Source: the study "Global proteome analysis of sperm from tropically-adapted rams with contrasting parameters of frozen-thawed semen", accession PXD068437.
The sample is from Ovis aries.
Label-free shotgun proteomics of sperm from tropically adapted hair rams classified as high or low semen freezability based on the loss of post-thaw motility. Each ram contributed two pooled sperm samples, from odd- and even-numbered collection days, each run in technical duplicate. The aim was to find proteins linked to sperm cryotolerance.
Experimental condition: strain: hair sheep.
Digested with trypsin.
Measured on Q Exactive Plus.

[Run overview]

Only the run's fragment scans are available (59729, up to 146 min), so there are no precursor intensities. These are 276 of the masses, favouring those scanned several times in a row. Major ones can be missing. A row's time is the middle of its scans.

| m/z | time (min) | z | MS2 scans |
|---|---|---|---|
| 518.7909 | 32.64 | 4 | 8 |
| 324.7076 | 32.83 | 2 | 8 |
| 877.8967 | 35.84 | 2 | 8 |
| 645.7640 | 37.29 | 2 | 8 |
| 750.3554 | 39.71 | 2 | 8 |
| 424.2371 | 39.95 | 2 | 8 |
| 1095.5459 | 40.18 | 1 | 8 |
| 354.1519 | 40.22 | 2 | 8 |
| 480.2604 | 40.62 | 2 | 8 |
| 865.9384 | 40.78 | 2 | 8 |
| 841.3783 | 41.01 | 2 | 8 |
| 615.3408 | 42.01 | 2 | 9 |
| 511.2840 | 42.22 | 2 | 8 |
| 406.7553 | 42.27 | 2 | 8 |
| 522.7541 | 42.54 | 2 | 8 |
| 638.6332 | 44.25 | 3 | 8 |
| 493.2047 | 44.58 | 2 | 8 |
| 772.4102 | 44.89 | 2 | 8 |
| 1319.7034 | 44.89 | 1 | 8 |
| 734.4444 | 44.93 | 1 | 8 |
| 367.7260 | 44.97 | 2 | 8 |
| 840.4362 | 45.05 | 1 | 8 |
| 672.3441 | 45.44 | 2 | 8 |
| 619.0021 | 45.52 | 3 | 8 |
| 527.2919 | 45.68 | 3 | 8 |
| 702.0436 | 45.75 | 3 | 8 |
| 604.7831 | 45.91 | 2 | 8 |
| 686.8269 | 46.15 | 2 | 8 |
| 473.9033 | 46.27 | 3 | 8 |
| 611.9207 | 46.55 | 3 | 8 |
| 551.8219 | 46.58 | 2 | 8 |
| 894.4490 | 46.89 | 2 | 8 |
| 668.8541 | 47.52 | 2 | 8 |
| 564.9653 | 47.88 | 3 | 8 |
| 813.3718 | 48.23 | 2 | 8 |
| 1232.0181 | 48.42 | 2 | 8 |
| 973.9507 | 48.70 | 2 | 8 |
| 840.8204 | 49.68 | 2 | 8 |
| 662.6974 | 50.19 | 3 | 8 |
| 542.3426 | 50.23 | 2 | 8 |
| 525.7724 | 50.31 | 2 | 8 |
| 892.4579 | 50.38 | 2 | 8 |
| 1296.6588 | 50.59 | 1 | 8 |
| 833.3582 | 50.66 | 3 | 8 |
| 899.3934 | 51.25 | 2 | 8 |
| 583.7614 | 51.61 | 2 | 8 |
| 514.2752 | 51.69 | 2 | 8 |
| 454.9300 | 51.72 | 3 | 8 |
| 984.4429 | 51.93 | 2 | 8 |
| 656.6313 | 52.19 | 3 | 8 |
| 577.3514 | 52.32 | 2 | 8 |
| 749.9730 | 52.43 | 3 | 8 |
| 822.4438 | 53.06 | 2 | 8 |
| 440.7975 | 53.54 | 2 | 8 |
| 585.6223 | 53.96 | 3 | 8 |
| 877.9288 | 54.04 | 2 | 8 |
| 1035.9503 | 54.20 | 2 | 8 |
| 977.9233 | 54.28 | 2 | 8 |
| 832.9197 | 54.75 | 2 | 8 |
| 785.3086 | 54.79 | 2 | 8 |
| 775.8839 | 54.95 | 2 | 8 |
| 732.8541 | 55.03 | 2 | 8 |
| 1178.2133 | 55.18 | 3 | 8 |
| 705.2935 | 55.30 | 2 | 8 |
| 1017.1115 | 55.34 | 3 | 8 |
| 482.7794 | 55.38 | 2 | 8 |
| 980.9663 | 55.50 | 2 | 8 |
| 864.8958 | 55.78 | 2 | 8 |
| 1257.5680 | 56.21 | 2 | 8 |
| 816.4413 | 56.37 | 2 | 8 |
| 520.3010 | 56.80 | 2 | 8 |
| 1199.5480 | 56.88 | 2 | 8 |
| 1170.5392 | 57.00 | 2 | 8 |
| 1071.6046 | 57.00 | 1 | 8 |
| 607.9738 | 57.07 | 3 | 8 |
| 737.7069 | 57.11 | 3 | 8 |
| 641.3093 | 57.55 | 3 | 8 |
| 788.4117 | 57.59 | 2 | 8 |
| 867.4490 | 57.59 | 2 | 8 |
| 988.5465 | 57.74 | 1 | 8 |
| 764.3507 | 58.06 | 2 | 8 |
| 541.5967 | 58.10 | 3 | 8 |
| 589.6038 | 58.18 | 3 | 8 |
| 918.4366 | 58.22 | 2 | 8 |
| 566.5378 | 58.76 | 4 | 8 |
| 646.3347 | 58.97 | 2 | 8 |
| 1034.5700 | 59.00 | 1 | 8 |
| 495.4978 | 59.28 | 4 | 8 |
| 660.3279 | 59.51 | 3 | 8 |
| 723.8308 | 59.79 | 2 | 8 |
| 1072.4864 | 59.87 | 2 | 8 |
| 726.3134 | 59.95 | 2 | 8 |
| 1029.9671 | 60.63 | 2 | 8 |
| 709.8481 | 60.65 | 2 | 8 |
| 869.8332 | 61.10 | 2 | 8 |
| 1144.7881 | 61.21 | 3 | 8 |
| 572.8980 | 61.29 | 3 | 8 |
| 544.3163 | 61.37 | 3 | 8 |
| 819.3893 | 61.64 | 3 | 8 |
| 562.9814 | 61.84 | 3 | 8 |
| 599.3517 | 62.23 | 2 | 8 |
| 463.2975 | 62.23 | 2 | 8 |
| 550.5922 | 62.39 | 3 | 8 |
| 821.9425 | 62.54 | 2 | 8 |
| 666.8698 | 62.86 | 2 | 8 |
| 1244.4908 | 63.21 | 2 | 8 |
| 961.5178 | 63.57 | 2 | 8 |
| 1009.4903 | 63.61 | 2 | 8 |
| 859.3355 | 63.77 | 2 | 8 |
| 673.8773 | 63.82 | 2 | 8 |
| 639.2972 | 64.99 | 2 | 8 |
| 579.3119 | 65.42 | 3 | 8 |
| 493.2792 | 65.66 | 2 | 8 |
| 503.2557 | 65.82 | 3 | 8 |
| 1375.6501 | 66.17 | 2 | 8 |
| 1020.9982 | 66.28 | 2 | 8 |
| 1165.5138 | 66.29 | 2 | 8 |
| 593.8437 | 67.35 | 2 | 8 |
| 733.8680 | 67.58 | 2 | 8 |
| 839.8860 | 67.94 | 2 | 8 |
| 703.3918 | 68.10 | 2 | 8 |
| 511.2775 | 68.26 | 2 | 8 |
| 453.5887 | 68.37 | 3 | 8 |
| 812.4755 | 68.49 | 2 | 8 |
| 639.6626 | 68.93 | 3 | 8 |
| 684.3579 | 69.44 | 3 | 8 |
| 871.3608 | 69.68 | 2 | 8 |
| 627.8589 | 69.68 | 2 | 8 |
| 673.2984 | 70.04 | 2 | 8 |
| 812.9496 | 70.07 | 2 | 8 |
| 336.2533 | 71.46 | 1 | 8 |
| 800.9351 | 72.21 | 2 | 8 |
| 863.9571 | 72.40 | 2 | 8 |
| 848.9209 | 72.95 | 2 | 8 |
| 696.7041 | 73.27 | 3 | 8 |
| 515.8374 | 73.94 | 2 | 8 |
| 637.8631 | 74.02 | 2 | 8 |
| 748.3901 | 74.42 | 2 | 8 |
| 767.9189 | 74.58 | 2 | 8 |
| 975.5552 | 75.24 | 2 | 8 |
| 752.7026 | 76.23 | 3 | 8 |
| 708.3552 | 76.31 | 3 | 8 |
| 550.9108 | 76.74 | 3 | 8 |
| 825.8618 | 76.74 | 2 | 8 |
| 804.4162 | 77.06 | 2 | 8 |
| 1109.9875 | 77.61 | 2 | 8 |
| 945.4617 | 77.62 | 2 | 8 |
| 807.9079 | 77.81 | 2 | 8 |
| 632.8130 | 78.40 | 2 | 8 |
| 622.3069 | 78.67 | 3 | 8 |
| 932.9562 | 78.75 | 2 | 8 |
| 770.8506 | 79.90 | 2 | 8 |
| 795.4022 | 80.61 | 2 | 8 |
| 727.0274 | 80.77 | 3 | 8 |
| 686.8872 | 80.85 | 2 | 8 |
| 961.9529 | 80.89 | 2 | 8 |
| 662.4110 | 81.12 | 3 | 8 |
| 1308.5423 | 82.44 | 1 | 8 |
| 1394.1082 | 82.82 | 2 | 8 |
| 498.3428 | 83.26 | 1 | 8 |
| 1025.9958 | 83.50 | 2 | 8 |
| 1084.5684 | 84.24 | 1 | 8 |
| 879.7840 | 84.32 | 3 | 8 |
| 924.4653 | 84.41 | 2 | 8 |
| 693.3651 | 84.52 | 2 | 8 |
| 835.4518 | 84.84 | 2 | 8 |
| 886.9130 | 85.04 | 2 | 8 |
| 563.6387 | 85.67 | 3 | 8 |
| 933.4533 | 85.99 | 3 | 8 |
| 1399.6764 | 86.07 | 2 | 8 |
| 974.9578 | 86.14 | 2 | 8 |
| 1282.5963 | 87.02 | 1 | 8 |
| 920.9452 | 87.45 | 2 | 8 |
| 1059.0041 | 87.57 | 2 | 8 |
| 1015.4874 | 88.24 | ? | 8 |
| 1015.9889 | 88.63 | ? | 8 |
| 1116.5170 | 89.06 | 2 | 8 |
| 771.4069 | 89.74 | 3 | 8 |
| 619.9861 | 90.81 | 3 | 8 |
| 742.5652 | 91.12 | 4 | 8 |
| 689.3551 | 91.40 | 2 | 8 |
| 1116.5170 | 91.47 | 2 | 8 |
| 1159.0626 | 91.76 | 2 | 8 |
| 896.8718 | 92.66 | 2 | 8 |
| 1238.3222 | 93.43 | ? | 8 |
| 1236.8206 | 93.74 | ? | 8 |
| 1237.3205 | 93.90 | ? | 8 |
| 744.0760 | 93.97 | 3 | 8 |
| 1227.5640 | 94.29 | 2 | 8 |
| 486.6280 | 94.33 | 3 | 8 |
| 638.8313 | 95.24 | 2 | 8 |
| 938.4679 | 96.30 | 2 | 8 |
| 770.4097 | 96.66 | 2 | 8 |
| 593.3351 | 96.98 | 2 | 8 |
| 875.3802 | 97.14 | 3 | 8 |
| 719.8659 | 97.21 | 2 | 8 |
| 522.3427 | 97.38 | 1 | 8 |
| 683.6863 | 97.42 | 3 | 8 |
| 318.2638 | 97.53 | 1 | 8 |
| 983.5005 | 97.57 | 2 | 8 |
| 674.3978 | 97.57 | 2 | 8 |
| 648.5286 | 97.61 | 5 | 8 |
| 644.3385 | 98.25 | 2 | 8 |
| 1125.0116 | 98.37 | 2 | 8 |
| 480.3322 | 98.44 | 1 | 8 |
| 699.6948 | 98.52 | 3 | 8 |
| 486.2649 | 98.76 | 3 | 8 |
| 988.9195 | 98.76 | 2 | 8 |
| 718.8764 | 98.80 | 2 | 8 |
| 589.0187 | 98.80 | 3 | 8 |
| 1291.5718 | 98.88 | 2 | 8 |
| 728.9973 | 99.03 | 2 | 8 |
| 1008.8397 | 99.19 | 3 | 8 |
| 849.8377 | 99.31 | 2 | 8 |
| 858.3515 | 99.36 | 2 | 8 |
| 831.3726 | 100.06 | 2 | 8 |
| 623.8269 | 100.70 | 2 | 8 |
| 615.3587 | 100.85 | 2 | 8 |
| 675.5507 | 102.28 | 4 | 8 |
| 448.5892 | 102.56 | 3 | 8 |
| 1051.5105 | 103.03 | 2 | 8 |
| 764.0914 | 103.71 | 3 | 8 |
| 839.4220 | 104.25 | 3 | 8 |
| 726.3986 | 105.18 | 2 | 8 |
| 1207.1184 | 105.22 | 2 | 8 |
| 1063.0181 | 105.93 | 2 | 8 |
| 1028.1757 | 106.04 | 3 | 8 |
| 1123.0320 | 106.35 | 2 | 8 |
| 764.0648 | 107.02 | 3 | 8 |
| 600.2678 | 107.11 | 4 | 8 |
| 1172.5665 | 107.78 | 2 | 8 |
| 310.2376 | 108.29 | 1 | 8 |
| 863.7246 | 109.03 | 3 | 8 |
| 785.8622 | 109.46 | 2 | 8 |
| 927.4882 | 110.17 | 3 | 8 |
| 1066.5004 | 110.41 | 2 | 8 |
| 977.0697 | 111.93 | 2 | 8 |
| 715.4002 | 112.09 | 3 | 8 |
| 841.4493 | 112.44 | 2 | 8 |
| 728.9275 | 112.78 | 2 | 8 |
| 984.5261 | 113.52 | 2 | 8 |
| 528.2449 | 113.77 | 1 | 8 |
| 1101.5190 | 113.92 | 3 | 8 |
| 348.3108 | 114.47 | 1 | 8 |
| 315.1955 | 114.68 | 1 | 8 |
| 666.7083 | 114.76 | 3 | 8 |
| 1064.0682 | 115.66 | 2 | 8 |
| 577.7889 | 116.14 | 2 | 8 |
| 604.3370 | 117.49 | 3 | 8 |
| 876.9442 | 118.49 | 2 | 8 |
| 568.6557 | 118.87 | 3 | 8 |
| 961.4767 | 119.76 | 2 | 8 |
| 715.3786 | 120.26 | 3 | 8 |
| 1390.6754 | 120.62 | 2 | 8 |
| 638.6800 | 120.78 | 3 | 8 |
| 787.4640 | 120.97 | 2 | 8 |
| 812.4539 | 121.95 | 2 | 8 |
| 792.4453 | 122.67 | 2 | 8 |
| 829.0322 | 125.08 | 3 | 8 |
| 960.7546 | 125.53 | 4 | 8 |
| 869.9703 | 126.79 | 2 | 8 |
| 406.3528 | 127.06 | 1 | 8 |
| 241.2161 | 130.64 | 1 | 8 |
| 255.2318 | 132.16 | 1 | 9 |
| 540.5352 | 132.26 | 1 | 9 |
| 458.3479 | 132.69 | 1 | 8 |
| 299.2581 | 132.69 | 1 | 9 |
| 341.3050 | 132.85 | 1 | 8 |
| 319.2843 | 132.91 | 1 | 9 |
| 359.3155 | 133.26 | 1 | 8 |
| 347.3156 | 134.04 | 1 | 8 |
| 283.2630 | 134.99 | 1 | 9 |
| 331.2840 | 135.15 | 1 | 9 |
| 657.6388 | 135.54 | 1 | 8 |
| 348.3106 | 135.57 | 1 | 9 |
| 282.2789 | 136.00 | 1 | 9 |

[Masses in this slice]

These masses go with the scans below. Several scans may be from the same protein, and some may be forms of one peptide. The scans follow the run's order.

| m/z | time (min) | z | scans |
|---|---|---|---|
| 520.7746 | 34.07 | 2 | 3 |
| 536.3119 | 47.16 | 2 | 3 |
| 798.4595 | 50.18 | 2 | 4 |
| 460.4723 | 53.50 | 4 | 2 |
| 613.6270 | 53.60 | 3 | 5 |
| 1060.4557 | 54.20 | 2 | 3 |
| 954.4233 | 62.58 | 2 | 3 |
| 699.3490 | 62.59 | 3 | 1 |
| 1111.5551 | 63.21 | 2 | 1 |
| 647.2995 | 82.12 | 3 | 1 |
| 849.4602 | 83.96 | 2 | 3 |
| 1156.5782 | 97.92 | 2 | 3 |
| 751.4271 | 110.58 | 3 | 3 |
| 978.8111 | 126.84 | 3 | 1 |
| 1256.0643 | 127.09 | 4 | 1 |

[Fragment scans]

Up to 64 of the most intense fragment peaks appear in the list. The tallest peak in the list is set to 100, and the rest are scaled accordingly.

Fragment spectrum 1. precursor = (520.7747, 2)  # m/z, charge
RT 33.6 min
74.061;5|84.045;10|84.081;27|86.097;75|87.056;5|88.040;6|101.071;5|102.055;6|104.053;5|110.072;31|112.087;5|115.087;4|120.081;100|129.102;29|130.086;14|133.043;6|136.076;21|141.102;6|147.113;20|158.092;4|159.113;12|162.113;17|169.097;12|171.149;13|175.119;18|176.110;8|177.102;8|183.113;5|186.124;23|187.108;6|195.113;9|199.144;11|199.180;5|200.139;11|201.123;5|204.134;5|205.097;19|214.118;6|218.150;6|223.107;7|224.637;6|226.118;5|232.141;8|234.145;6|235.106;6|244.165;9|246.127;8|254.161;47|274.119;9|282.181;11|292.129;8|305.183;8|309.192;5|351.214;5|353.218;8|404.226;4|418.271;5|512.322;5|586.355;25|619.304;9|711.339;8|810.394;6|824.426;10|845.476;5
Likeliest peptide: FGSYPALASK
Match confidence: near certain, 99%
Peak annotations: 84.081 = immonium K-NH3, 86.097 = immonium L/I, 120.081 = immonium F, 129.102 = y1-H2O, 130.086 = y1-NH3, 136.076 = immonium Y, 147.113 = y1, 177.102 = a2, 205.097 = b2, 234.145 = y2, 274.119 = b3-H2O, 282.181 = internal PAL, 292.129 = b3, 305.183 = y3, 353.218 = internal PALA, 586.355 = y6

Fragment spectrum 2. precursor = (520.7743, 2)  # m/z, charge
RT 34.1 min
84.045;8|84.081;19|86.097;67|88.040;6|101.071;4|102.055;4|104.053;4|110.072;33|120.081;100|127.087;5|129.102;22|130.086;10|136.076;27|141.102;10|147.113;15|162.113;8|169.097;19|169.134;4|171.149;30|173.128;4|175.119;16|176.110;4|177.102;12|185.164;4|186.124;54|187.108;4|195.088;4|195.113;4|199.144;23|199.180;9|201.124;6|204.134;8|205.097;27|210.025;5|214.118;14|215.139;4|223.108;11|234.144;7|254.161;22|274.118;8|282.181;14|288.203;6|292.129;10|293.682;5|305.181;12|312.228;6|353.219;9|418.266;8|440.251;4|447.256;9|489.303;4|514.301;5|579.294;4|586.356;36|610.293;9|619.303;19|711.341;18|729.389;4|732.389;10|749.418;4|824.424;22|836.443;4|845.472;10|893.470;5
The same precursor as scan 1 and at about the same time. Shared peaks include scan 1's b2, b3, y1, y2, y3 and y6.
Likeliest peptide: FGSYPALASK
Match confidence: near certain, 99%
Peak annotations: 84.081 = immonium K-NH3, 86.097 = immonium L/I, 120.081 = immonium F, 129.102 = y1-H2O, 130.086 = y1-NH3, 136.076 = immonium Y, 141.102 = internal PA-CO, 147.113 = y1, 169.097 = internal PA, 177.102 = a2, 205.097 = b2, 234.144 = y2, 274.118 = b3-H2O, 282.181 = internal PAL, 292.129 = b3, 293.682 = y6²⁺, 305.181 = y3, 353.219 = internal PALA, 418.266 = y4, 440.251 = internal PALAS, 489.303 = y5, 586.356 = y6, 732.389 = y7-NH3, 749.418 = y7, 836.443 = y8, 893.470 = y9

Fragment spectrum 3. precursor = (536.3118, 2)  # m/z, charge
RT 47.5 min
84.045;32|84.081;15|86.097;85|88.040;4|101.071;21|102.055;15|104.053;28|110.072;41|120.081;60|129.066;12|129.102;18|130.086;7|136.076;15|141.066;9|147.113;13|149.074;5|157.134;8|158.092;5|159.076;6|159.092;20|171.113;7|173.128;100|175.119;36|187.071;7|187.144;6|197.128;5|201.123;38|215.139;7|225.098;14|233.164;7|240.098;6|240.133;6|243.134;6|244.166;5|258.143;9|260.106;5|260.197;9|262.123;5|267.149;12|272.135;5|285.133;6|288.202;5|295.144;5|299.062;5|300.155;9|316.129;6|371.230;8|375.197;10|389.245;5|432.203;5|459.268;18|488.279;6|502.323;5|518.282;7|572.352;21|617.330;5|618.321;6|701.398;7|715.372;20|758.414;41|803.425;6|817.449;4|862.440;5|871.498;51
Likeliest peptide: TVLGELGINR
Match confidence: near certain, 99%
Peak annotations: 84.045 = immonium E-H2O, 86.097 = immonium L/I, 102.055 = immonium E, 158.092 = y1-NH3, 159.076 = internal GE-CO, 171.113 = internal LG, 173.128 = a2, 175.119 = y1, 187.071 = internal GE, 201.123 = b2, 215.139 = internal EL-CO, 243.134 = internal EL, 272.135 = y2-NH3, 300.155 = internal LGE, 371.230 = b4, 459.268 = y4, 572.352 = y5, 701.398 = y6, 758.414 = y7, 871.498 = y8

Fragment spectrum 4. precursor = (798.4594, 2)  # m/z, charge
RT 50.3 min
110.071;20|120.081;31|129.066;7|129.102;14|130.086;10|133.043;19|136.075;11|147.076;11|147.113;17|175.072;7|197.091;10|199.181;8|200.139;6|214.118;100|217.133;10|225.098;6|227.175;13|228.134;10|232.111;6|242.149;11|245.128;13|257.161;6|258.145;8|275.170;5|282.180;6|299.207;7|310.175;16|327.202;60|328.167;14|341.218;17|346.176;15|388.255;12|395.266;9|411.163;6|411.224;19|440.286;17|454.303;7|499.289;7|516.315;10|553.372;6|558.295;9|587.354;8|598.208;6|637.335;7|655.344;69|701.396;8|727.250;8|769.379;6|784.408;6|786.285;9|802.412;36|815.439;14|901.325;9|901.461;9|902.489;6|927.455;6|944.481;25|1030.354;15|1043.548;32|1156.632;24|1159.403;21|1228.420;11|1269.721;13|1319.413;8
Likeliest peptide: VNILLVENNAQLQK
Match confidence: near certain, 99%
Peak annotations: 129.102 = y1-H2O, 130.086 = y1-NH3, 147.113 = y1, 197.091 = b2-NH3, 199.181 = internal IL-CO, 200.139 = internal NI-CO, 214.118 = b2, 227.175 = internal IL, 228.134 = internal NI, 242.149 = internal QL, 257.161 = y2-H2O, 258.145 = y2-NH3, 275.170 = y2, 299.207 = a3, 310.175 = b3-NH3, 327.202 = b3, 341.218 = internal NIL, 388.255 = y3, 440.286 = b4, 454.303 = internal NILL, 499.289 = y4-NH3, 516.315 = y4, 553.372 = b5, 587.354 = y5, 701.396 = y6, 815.439 = y7, 927.455 = y8-NH3, 944.481 = y8, 1043.548 = y9, 1156.632 = y10, 1269.721 = y11

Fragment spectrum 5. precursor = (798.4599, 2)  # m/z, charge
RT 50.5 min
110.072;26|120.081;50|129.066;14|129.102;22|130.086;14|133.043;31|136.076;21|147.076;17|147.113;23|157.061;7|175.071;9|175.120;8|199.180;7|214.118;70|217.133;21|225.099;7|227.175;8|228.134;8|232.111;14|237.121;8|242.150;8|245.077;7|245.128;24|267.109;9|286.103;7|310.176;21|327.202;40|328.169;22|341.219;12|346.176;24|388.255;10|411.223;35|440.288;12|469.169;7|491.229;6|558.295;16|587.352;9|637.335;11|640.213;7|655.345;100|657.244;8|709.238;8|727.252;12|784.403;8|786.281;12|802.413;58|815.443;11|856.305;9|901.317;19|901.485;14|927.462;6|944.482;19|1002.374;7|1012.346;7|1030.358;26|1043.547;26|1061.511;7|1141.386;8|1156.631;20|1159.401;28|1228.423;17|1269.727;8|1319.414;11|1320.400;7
The same precursor as scan 4 and at about the same time. Recurring here: that scan's y1, y3, y5, y7, y8, y9, y10 and y11.
Likeliest peptide: VNILLVENNAQLQK
Match confidence: near certain, 99%
Peak annotations: 129.102 = y1-H2O, 130.086 = y1-NH3, 147.113 = y1, 214.118 = b2, 310.176 = b3-NH3, 327.202 = b3, 341.219 = internal NIL, 388.255 = y3, 440.288 = b4, 587.352 = y5, 815.443 = y7, 944.482 = y8, 1043.547 = y9, 1156.631 = y10, 1269.727 = y11

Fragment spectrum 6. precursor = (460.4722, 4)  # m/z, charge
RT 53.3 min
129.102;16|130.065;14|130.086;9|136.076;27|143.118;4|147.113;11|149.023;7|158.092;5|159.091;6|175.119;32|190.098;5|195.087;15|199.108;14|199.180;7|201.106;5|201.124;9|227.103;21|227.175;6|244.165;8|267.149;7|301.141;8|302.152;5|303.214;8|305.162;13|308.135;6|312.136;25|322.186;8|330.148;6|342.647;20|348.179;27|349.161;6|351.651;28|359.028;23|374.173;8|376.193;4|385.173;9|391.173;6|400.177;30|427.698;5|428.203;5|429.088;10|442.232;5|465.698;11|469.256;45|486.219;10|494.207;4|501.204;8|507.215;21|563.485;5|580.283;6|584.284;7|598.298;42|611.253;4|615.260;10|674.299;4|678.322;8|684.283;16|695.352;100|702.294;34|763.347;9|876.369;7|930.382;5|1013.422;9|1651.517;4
Likeliest peptide: HGPGHESPMTIPEFFR
Match confidence: near certain, 99%
Peak annotations: 158.092 = y1-NH3, 175.119 = y1, 195.087 = b2, 199.108 = internal PE-CO, 227.103 = internal PE, 305.162 = y2-NH3, 308.135 = b6²⁺, 312.136 = internal PMT-H2O, 322.186 = y2, 330.148 = internal PMT, 342.647 = b7-H2O²⁺, 348.179 = y5²⁺, 349.161 = b4, 351.651 = b7²⁺, 374.173 = internal PEF, 391.173 = b8-H2O²⁺, 400.177 = b8²⁺, 465.698 = b9²⁺, 469.256 = y3, 486.219 = b5, 507.215 = b10-H2O²⁺, 580.283 = y4-H2O, 598.298 = y4, 615.260 = b6, 674.299 = a7, 678.322 = y5-NH3, 684.283 = b7-H2O, 695.352 = y5, 702.294 = b7, 930.382 = b9, 1013.422 = b10-H2O

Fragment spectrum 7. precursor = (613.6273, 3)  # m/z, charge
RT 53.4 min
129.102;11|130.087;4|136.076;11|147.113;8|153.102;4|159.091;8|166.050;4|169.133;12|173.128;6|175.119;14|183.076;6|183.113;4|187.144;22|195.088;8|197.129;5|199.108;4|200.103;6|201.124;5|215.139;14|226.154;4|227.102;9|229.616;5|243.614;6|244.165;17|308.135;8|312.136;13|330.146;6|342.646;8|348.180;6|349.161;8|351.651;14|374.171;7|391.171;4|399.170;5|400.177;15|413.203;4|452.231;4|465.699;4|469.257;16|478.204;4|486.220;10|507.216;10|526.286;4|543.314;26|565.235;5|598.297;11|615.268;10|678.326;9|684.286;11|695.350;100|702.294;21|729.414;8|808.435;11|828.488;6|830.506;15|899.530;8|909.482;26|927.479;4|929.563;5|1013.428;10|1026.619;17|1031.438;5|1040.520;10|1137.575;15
Same neutral mass as scan 6, in a different charge state and at about the same time. Shared peaks include scan 6's b7²⁺, b8²⁺, b9²⁺, y1, y3, y4, y5 and y5²⁺.
Likeliest peptide: HGPGHESPMTIPEFFR
Match confidence: near certain, 99%
Peak annotations: 175.119 = y1, 187.144 = internal TI-CO, 195.088 = b2, 197.129 = internal TI-H2O, 199.108 = internal PE-CO, 215.139 = internal TI, 227.102 = internal PE, 243.614 = b5²⁺, 308.135 = b6²⁺, 312.136 = internal PMT-H2O, 330.146 = internal PMT, 342.646 = b7-H2O²⁺, 348.180 = y5²⁺, 349.161 = b4, 351.651 = b7²⁺, 374.171 = internal PEF, 391.171 = b8-H2O²⁺, 400.177 = b8²⁺, 452.231 = y3-NH3, 465.699 = b9²⁺, 469.257 = y3, 486.220 = b5, 507.216 = b10-H2O²⁺, 598.297 = y4, 615.268 = b6, 678.326 = y5-NH3, 684.286 = b7-H2O, 695.350 = y5, 702.294 = b7, 808.435 = y6, 909.482 = y7, 1013.428 = b10-H2O, 1031.438 = b10, 1040.520 = y8, 1137.575 = y9

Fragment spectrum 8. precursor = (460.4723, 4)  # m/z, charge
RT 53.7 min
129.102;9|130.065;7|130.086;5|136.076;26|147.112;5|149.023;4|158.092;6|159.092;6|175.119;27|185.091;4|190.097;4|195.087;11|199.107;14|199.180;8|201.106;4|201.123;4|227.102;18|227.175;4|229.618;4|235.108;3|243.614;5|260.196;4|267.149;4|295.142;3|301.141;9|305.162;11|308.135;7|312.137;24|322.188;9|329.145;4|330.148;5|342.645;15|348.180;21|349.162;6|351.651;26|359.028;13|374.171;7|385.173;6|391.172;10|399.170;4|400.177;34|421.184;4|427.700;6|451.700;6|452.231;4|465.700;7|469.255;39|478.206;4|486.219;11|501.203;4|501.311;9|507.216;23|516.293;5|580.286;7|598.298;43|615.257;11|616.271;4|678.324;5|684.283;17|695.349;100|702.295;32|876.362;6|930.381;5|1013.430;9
Same neutral mass as scan 7, at another charge and at about the same time. Shared peaks include that scan's b7²⁺, b8²⁺, b9²⁺, y1, y3, y4, y5 and y5²⁺.
Likeliest peptide: HGPGHESPMTIPEFFR
Match confidence: near certain, 99%
Peak annotations: 158.092 = y1-NH3, 175.119 = y1, 185.091 = internal SP, 195.087 = b2, 199.107 = internal PE-CO, 227.102 = internal PE, 243.614 = b5²⁺, 267.149 = internal FF-CO, 295.142 = internal FF, 305.162 = y2-NH3, 308.135 = b6²⁺, 312.137 = internal PMT-H2O, 322.188 = y2, 330.148 = internal PMT, 342.645 = b7-H2O²⁺, 348.180 = y5²⁺, 349.162 = b4, 351.651 = b7²⁺, 374.171 = internal PEF, 391.172 = b8-H2O²⁺, 400.177 = b8²⁺, 421.184 = internal PGHE, 452.231 = y3-NH3, 465.700 = b9²⁺, 469.255 = y3, 486.219 = b5, 507.216 = b10-H2O²⁺, 580.286 = y4-H2O, 598.298 = y4, 615.257 = b6, 678.324 = y5-NH3, 684.283 = b7-H2O, 695.349 = y5, 702.295 = b7, 930.381 = b9, 1013.430 = b10-H2O

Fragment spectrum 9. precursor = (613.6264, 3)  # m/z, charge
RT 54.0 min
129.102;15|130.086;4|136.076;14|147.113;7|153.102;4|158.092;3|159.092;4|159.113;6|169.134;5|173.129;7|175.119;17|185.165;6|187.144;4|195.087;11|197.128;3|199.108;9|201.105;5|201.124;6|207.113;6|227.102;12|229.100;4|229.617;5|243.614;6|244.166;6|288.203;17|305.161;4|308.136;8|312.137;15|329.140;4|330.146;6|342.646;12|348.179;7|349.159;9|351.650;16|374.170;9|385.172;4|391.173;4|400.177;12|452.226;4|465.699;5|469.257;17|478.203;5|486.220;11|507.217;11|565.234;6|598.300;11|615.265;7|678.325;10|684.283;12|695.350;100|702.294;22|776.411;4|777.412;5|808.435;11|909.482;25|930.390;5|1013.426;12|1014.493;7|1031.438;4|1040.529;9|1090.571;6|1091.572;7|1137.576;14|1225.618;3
The same neutral mass as scan 6, at another charge. Shared peaks include that scan's b8²⁺, b9, b9²⁺, y1, y3, y4, y5 and y5²⁺.
Likeliest peptide: HGPGHESPMTIPEFFR
Match confidence: near certain, 99%
Peak annotations: 158.092 = y1-NH3, 175.119 = y1, 195.087 = b2, 199.108 = internal PE-CO, 201.105 = internal PM-CO, 227.102 = internal PE, 229.100 = internal PM, 243.614 = b5²⁺, 305.161 = y2-NH3, 308.136 = b6²⁺, 312.137 = internal PMT-H2O, 330.146 = internal PMT, 342.646 = b7-H2O²⁺, 348.179 = y5²⁺, 349.159 = b4, 351.650 = b7²⁺, 374.170 = internal PEF, 391.173 = b8-H2O²⁺, 400.177 = b8²⁺, 452.226 = y3-NH3, 465.699 = b9²⁺, 469.257 = y3, 486.220 = b5, 507.217 = b10-H2O²⁺, 598.300 = y4, 615.265 = b6, 678.325 = y5-NH3, 684.283 = b7-H2O, 695.350 = y5, 702.294 = b7, 808.435 = y6, 909.482 = y7, 930.390 = b9, 1013.426 = b10-H2O, 1031.438 = b10, 1040.529 = y8, 1137.576 = y9

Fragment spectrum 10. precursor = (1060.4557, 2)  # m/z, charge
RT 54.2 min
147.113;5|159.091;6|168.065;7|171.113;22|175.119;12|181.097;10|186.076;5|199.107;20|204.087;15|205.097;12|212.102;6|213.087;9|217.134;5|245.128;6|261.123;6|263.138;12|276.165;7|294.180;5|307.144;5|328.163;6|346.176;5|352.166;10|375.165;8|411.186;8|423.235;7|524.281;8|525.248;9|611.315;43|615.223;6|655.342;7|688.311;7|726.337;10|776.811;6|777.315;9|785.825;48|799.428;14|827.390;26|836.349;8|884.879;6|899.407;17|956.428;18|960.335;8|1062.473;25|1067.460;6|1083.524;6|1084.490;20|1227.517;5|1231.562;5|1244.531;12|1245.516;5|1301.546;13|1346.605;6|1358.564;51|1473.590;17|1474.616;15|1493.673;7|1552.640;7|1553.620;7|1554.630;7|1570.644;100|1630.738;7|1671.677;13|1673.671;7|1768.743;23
Likeliest peptide: FGFPTPDGGC[Carbamidomethyl]QETDSTFTR
Match confidence: near certain, 99%
Peak annotations: 171.113 = internal PT-CO, 175.119 = y1, 181.097 = internal PT-H2O, 199.107 = internal PT, 205.097 = b2, 213.087 = internal PD, 217.134 = internal FP-CO, 245.128 = internal FP, 276.165 = y2, 328.163 = internal FPT-H2O, 346.176 = internal FPT, 352.166 = b3, 411.186 = internal PTPD, 423.235 = y3, 524.281 = y4, 611.315 = y5, 615.223 = internal PDGGC[Carbamidomethyl]Q, 726.337 = y6, 777.315 = y14-NH3²⁺, 785.825 = y14²⁺, 827.390 = y7, 836.349 = y15²⁺, 884.879 = y16²⁺, 956.428 = y8, 1067.460 = y9-NH3, 1084.490 = y9, 1244.531 = y10, 1301.546 = y11, 1358.564 = y12, 1473.590 = y13, 1552.640 = y14-H2O, 1553.620 = y14-NH3, 1554.630 = y14-NH3+i, 1570.644 = y14, 1671.677 = y15, 1768.743 = y16

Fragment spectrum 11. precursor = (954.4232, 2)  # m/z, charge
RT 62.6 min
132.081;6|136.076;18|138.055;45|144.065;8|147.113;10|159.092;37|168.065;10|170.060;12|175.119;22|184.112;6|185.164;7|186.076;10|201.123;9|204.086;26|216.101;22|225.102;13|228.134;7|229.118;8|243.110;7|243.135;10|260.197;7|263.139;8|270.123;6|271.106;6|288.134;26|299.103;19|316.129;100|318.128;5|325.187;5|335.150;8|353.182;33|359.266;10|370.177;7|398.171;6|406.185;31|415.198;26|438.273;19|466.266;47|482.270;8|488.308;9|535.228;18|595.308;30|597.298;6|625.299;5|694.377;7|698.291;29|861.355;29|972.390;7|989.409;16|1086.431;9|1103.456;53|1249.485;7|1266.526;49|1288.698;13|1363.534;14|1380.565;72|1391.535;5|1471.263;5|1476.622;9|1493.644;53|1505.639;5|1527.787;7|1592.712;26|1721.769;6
Likeliest peptide: WEVLNYNQYYEAC[Carbamidomethyl]R
Match confidence: near certain, 99%
Peak annotations: 136.076 = immonium Y, 159.092 = immonium W, 175.119 = y1, 201.123 = internal EV-CO, 228.134 = internal LN, 229.118 = internal EV, 243.110 = internal NQ, 288.134 = a2, 316.129 = b2, 335.150 = y2, 406.185 = y3, 415.198 = b3, 535.228 = y4, 625.299 = b5-NH3, 698.291 = y5, 861.355 = y6, 972.390 = y7-NH3, 989.409 = y7, 1086.431 = y8-NH3, 1103.456 = y8, 1249.485 = y9-NH3, 1266.526 = y9, 1363.534 = y10-NH3, 1380.565 = y10, 1476.622 = y11-NH3, 1493.644 = y11, 1592.712 = y12, 1721.769 = y13

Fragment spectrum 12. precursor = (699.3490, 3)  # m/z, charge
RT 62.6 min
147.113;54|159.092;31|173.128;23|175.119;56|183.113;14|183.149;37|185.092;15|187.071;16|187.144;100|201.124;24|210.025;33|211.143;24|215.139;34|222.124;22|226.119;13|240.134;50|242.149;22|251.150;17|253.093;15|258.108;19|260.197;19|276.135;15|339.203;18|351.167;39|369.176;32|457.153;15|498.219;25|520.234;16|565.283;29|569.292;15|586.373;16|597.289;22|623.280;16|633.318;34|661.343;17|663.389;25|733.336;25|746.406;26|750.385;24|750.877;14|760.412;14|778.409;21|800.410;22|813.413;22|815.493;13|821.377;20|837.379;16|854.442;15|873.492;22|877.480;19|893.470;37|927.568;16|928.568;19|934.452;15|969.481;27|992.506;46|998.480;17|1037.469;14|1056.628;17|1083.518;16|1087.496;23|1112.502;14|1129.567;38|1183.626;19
Likeliest peptide: [Gln->pyro-Glu]-QKEEVGEALHDVDFQQLK
Match confidence: near certain, 99%
Peak annotations: 147.113 = y1, 185.092 = b3²⁺, 222.124 = b2-H2O, 240.134 = b2, 258.108 = internal GEA, 260.197 = y2, 351.167 = b3-H2O, 369.176 = b3, 498.219 = b4, 565.283 = y9²⁺, 569.292 = a5, 597.289 = b5, 750.385 = y13²⁺, 778.409 = y6, 877.480 = y7, 992.506 = y8, 1087.496 = b10-NH3, 1129.567 = y9

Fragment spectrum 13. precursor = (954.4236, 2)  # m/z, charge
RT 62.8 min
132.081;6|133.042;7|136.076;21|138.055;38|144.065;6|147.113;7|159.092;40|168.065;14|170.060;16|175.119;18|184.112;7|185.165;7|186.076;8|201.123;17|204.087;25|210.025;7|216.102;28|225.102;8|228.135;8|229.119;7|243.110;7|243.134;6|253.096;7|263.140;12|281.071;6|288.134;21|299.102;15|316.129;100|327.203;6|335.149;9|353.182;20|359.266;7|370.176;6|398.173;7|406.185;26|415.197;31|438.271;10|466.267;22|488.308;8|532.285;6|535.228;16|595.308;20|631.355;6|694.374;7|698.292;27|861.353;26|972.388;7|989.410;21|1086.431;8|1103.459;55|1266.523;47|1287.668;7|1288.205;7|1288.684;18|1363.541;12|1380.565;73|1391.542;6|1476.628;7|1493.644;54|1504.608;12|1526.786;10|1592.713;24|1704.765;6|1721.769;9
Same precursor as scan 11 and at about the same time. Shared peaks include that scan's y6, y7, y8, y9, y10, y11, y12 and y13.
Likeliest peptide: WEVLNYNQYYEAC[Carbamidomethyl]R
Match confidence: near certain, 99%
Peak annotations: 133.042 = immonium C(cam), 136.076 = immonium Y, 159.092 = immonium W, 175.119 = y1, 201.123 = internal EV-CO, 228.135 = internal LN, 229.119 = internal EV, 243.110 = internal NQ, 288.134 = a2, 316.129 = b2, 327.203 = internal VLN, 335.149 = y2, 406.185 = y3, 415.197 = b3, 535.228 = y4, 698.292 = y5, 861.353 = y6, 972.388 = y7-NH3, 989.410 = y7, 1086.431 = y8-NH3, 1103.459 = y8, 1266.523 = y9, 1363.541 = y10-NH3, 1380.565 = y10, 1476.628 = y11-NH3, 1493.644 = y11, 1592.713 = y12, 1721.769 = y13

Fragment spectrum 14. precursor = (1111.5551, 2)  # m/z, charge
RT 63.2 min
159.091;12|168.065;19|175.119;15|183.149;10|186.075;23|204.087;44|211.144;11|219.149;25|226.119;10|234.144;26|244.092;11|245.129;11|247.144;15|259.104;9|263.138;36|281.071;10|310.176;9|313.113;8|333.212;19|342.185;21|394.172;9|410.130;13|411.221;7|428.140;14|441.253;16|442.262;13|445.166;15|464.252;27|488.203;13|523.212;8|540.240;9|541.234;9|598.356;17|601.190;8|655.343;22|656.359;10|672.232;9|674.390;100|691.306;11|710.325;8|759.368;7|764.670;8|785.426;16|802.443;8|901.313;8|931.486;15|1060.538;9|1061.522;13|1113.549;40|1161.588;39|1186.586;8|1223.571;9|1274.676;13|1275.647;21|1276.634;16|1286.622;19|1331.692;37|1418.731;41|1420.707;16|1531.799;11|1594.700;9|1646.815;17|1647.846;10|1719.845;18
Likeliest peptide: VFSNGADLSGITEEQPLMVSK
Match confidence: near certain, 99%
Peak annotations: 183.149 = internal PL-CO, 211.144 = internal PL, 219.149 = a2, 226.119 = internal QP, 234.144 = y2, 244.092 = internal GAD, 245.129 = internal LM, 247.144 = b2, 259.104 = internal SNG, 333.212 = y3, 342.185 = internal PLM, 441.253 = internal PLMV, 464.252 = y4, 674.390 = y6, 691.306 = b7, 785.426 = y7-NH3, 802.443 = y7, 931.486 = y8, 1060.538 = y9, 1061.522 = b11, 1161.588 = y10, 1274.676 = y11, 1331.692 = y12, 1418.731 = y13, 1531.799 = y14, 1646.815 = y15

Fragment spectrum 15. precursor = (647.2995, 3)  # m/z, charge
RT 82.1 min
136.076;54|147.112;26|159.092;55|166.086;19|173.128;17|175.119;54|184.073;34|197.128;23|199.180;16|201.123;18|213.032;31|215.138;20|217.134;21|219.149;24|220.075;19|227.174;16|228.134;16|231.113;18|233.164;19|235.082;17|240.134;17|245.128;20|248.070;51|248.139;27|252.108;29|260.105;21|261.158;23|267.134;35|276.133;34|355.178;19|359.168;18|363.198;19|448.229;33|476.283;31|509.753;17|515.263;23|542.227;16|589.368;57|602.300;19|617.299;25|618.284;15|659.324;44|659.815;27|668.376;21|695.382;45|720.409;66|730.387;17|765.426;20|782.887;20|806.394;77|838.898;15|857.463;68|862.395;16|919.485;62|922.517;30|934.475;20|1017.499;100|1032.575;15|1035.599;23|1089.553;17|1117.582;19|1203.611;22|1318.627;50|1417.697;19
Likeliest peptide: SC[Carbamidomethyl]QFVDSVC[Carbamidomethyl]HMLLSTR
Match confidence: near certain, 99%
Peak annotations: 175.119 = y1, 220.075 = a2, 248.070 = b2, 363.198 = y3, 476.283 = y4, 589.368 = y5, 602.300 = y10²⁺, 659.815 = y11²⁺, 720.409 = y6, 782.887 = y13²⁺, 857.463 = y7, 1017.499 = y8, 1203.611 = y10, 1318.627 = y11, 1417.697 = y12

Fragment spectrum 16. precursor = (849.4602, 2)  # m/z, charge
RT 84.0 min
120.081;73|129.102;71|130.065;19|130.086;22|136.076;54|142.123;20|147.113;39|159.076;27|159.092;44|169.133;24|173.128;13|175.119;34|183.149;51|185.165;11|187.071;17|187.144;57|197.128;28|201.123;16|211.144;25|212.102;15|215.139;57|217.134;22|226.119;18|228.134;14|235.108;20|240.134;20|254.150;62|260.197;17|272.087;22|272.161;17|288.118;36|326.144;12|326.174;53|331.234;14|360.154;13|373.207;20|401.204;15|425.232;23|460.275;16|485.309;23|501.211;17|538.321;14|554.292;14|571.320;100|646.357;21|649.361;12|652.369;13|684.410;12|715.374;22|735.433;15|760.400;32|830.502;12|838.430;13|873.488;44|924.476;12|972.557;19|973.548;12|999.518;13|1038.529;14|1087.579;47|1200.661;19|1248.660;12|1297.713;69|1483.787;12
Likeliest peptide: ITGEPLDVLNWEAIK
Match confidence: near certain, 99%
Peak annotations: 129.102 = y1-H2O, 130.086 = y1-NH3, 147.113 = y1, 159.092 = immonium W, 187.144 = a2, 197.128 = b2-H2O, 215.139 = b2, 254.150 = b3-H2O, 260.197 = y2, 272.161 = b3, 288.118 = internal TGE, 331.234 = y3, 373.207 = a4, 401.204 = b4, 460.275 = y4, 501.211 = internal NWEA, 538.321 = internal PLDVL, 646.357 = y5, 649.361 = y11²⁺, 652.369 = internal PLDVLN, 760.400 = y6, 873.488 = y7, 972.557 = y8, 1087.579 = y9, 1200.661 = y10, 1297.713 = y11, 1483.787 = y13

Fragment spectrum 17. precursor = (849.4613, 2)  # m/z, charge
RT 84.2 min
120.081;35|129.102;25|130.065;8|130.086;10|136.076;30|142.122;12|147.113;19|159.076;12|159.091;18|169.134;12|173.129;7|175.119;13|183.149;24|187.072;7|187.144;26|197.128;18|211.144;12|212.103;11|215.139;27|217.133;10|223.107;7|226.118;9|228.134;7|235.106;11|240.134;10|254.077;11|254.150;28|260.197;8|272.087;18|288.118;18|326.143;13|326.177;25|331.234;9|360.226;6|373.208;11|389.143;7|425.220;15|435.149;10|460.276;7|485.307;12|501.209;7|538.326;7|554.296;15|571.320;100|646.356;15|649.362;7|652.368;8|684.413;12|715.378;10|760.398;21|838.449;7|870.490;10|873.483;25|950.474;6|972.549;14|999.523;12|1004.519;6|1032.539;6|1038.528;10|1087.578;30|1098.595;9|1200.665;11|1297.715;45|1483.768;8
Same precursor as scan 16 and at about the same time. Recurring here: that scan's y6, y7, y8, y9, y10, y11, y11²⁺ and y13.
Likeliest peptide: ITGEPLDVLNWEAIK
Match confidence: near certain, 99%
Peak annotations: 129.102 = y1-H2O, 130.086 = y1-NH3, 147.113 = y1, 159.091 = immonium W, 187.144 = a2, 197.128 = b2-H2O, 215.139 = b2, 254.150 = b3-H2O, 260.197 = y2, 288.118 = internal TGE, 331.234 = y3, 460.276 = y4, 501.209 = internal NWEA, 538.326 = internal PLDVL, 646.356 = y5, 649.362 = y11²⁺, 652.368 = internal PLDVLN, 760.398 = y6, 873.483 = y7, 972.549 = y8, 1087.578 = y9, 1200.665 = y10, 1297.715 = y11, 1483.768 = y13

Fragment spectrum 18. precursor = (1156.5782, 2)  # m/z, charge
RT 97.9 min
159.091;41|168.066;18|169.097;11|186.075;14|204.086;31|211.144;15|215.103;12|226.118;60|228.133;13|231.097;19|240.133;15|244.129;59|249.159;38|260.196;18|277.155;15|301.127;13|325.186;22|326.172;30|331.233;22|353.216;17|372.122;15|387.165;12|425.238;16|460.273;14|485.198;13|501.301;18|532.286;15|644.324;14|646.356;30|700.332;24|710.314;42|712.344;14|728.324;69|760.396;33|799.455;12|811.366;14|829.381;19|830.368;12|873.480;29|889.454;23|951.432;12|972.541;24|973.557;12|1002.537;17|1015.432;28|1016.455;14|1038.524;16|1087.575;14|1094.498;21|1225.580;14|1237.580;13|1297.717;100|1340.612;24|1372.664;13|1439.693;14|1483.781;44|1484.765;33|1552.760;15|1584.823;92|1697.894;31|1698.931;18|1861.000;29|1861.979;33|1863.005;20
Relative to scan 17, this peptide measures about 614.23 Da heavier. Shared peaks include scan 17's y4, y5, y6, y7, y8, y9, y11 and y13. Moved by the same mass: that scan's b2 to 829.381 (b7 here).
Likeliest peptide: C[Pyro-carbamidomethyl]EVDKITGEPLDVLNWEAIK
Match confidence: likely, 70%
Peak annotations: 159.091 = immonium W, 211.144 = internal PL, 215.103 = internal VD, 228.133 = internal LN, 244.129 = internal DK, 260.196 = y2, 301.127 = internal NW, 326.172 = internal PLD, 331.233 = y3, 372.122 = b3, 387.165 = internal WEA, 425.238 = internal PLDV, 460.273 = y4, 646.356 = y5, 700.332 = a6, 710.314 = b6-H2O, 728.324 = b6, 760.396 = y6, 811.366 = b7-H2O, 829.381 = b7, 873.480 = y7, 972.541 = y8, 1015.432 = b9, 1087.575 = y9, 1094.498 = b10-H2O, 1225.580 = b11, 1297.717 = y11, 1340.612 = b12, 1439.693 = b13, 1483.781 = y13, 1552.760 = b14, 1584.823 = y14, 1697.894 = y15

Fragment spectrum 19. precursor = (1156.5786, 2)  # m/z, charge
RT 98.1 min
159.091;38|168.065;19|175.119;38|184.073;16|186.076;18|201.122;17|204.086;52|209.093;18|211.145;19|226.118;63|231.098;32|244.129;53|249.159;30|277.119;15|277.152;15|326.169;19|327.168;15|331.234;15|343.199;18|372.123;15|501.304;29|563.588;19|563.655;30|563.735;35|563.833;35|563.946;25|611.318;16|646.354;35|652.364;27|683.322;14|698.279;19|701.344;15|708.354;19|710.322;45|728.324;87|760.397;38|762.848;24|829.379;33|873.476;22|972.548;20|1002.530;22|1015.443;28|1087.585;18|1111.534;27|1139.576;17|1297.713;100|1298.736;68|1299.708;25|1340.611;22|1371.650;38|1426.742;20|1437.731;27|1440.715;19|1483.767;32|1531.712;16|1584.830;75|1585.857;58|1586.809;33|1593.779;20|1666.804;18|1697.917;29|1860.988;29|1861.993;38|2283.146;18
Against scan 17, the neutral mass is about 614.23 Da heavier. Shared peaks include that scan's y3, y5, y6, y7, y8, y9, y11 and y13. Shifted by that mass: scan 17's b2 to 829.379 (b7 here).
Likeliest peptide: C[Pyro-carbamidomethyl]EVDKITGEPLDVLNWEAIK
Match confidence: likely, 70%
Peak annotations: 159.091 = immonium W, 326.169 = internal PLD, 331.234 = y3, 343.199 = internal VDK, 372.123 = b3, 646.354 = y5, 652.364 = internal PLDVLN, 710.322 = b6-H2O, 728.324 = b6, 760.397 = y6, 829.379 = b7, 873.476 = y7, 972.548 = y8, 1015.443 = b9, 1087.585 = y9, 1297.713 = y11, 1340.611 = b12, 1426.742 = y12, 1483.767 = y13, 1584.830 = y14, 1666.804 = b15, 1697.917 = y15

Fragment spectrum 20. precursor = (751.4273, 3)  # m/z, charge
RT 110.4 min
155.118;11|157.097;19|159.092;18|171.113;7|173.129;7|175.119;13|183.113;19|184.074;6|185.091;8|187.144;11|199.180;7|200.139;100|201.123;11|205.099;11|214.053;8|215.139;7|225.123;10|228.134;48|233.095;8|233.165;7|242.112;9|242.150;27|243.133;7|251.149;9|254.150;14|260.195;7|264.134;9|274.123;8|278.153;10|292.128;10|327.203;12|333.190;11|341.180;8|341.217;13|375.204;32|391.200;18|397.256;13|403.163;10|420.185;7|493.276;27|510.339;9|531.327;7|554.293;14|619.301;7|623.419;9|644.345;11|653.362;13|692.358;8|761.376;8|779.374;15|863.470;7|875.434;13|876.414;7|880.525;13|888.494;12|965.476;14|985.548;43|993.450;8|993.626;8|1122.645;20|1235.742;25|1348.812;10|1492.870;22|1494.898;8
Likeliest peptide: NIIQYQGSILELQELLHLK
Match confidence: near certain, 99%
Peak annotations: 200.139 = a2, 228.134 = b2, 260.195 = y2, 341.217 = b3, 397.256 = y3, 420.185 = internal QYQ, 493.276 = internal ELLH, 510.339 = y4, 623.419 = y5, 880.525 = y7, 993.626 = y8, 1122.645 = y9, 1235.742 = y10, 1348.812 = y11, 1492.870 = y13
Likely co-fragmented peptide: ATVVC[Carbamidomethyl]LISDFYPGSVNVVWK, 3+, precursor 752.06. Ions: 333.190 = y2, 531.327 = y4, 644.345 = b6, 888.494 = y8, 985.548 = y9

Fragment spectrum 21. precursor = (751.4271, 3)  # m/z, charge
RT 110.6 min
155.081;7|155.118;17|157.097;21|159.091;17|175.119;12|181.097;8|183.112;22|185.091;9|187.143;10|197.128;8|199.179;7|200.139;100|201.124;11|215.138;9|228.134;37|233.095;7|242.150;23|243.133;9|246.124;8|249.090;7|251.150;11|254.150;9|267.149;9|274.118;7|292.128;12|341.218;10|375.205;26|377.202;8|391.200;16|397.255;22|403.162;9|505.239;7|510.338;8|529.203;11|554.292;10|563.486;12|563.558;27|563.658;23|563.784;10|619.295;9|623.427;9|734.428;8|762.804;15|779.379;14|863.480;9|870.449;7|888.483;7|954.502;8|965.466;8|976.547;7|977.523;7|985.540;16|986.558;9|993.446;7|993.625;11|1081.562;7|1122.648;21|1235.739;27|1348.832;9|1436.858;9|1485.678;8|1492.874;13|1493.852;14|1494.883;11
The same precursor as scan 20 and at about the same time. The peaks in common include scan 20's y3, y4, y5, y8, y9, y10, y11 and y13.
Likeliest peptide: NIIQYQGSILELQELLHLK
Match confidence: near certain, 99%
Peak annotations: 200.139 = a2, 228.134 = b2, 341.218 = b3, 397.255 = y3, 510.338 = y4, 623.427 = y5, 993.625 = y8, 1122.648 = y9, 1235.739 = y10, 1348.832 = y11, 1492.874 = y13

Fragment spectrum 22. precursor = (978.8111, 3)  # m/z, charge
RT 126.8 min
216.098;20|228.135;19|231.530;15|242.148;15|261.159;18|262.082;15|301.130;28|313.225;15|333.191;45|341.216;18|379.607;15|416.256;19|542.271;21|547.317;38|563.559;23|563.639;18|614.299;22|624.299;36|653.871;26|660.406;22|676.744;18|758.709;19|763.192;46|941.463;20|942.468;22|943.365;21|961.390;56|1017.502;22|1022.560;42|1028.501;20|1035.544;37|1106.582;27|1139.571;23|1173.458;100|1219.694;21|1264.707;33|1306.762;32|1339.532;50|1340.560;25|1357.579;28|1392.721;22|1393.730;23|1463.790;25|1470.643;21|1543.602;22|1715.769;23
Likeliest peptide: HYIQC[Carbamidomethyl]DGSPDPSIAQEINTFITLWK as its M+1 isotope
Match confidence: very likely, 90%
Peak annotations: 216.098 = internal NT, 228.135 = internal IN, 242.148 = internal IQ, 261.159 = internal FI, 301.130 = b2, 333.191 = y2, 542.271 = b4, 547.317 = y4, 660.406 = y5, 943.365 = b8-H2O, 961.390 = b8, 1022.560 = y8, 1173.458 = b10, 1264.707 = y10, 1339.532 = b12-H2O, 1463.790 = y12, 1470.643 = b13

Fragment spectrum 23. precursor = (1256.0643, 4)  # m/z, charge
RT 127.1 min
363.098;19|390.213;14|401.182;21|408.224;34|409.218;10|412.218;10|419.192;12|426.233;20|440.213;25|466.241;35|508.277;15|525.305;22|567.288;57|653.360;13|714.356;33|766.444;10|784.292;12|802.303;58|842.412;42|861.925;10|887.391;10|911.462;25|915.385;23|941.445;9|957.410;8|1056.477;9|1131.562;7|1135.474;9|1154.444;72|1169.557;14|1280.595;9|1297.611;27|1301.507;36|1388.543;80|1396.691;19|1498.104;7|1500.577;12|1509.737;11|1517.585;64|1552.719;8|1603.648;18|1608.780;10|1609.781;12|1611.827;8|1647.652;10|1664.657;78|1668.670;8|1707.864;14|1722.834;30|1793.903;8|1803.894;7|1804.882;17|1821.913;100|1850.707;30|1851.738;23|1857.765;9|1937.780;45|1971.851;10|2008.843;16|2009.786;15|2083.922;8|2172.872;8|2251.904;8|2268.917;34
Likeliest peptide: none found

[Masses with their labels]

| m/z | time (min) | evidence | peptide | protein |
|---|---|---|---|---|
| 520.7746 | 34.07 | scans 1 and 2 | FGSYPALASK | ACSBG2 |
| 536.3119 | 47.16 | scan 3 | TVLGELGINR | Alpha-1-antiproteinase (P12725) |
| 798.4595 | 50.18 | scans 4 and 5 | VNILLVENNAQLQK | ACSBG2 |
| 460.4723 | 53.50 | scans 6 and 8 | HGPGHESPMTIPEFFR | ACSBG2 |
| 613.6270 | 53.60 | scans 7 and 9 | HGPGHESPMTIPEFFR | ACSBG2 |
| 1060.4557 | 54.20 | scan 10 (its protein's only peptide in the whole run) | FGFPTPDGGC[Carbamidomethyl]QETDSTFTR | LCNL1 (rests on one peptide) |
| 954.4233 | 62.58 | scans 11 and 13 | WEVLNYNQYYEAC[Carbamidomethyl]R | ACSBG2 |
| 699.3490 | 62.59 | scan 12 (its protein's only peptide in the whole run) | [Gln->pyro-Glu]-QKEEVGEALHDVDFQQLK | Cilia- and flagella-associated protein 263 (A0A836A1H2) (rests on one peptide) |
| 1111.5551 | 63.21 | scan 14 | VFSNGADLSGITEEQPLMVSK | Alpha-1-antiproteinase (P12725) |
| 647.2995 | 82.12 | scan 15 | SC[Carbamidomethyl]QFVDSVC[Carbamidomethyl]HMLLSTR | Dynein axonemal intermediate chain 7 (A0A836AL22) |
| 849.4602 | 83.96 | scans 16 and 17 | ITGEPLDVLNWEAIK | a variant or close relative of ACSBG2 |
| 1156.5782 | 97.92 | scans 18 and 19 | C[Pyro-carbamidomethyl]EVDKITGEPLDVLNWEAIK (uncertain) | a variant or close relative of ACSBG2, if the peptide is right |
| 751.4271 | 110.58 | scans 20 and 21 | NIIQYQGSILELQELLHLK | Dynein axonemal intermediate chain 7 (A0A836AL22) |
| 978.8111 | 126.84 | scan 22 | HYIQC[Carbamidomethyl]DGSPDPSIAQEINTFITLWK as its M+1 isotope | Dynein axonemal intermediate chain 7 (A0A836AL22) |
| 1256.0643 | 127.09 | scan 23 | unassigned | - |

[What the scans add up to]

- Scans 1, 2, 4, 5, 6, 7, 8, 9, 11, 13, 16 and 17: 5 peptides of Acyl-CoA synthetase bubblegum family member 2 (ACSBG2, A0AC11C767) or of its close relatives. Scans 18 and 19 may belong here too.
- Scans 3 and 14: 2 peptides of Alpha-1-antiproteinase (P12725). These scans cover residues 323-353 of its 416 residues.
- Scans 15, 20, 21 and 22: 3 peptides of Dynein axonemal intermediate chain 7 (JEQ12_014862, A0A836AL22). These scans cover residues 266-290, 330-348 and 809-824 of its 829 residues.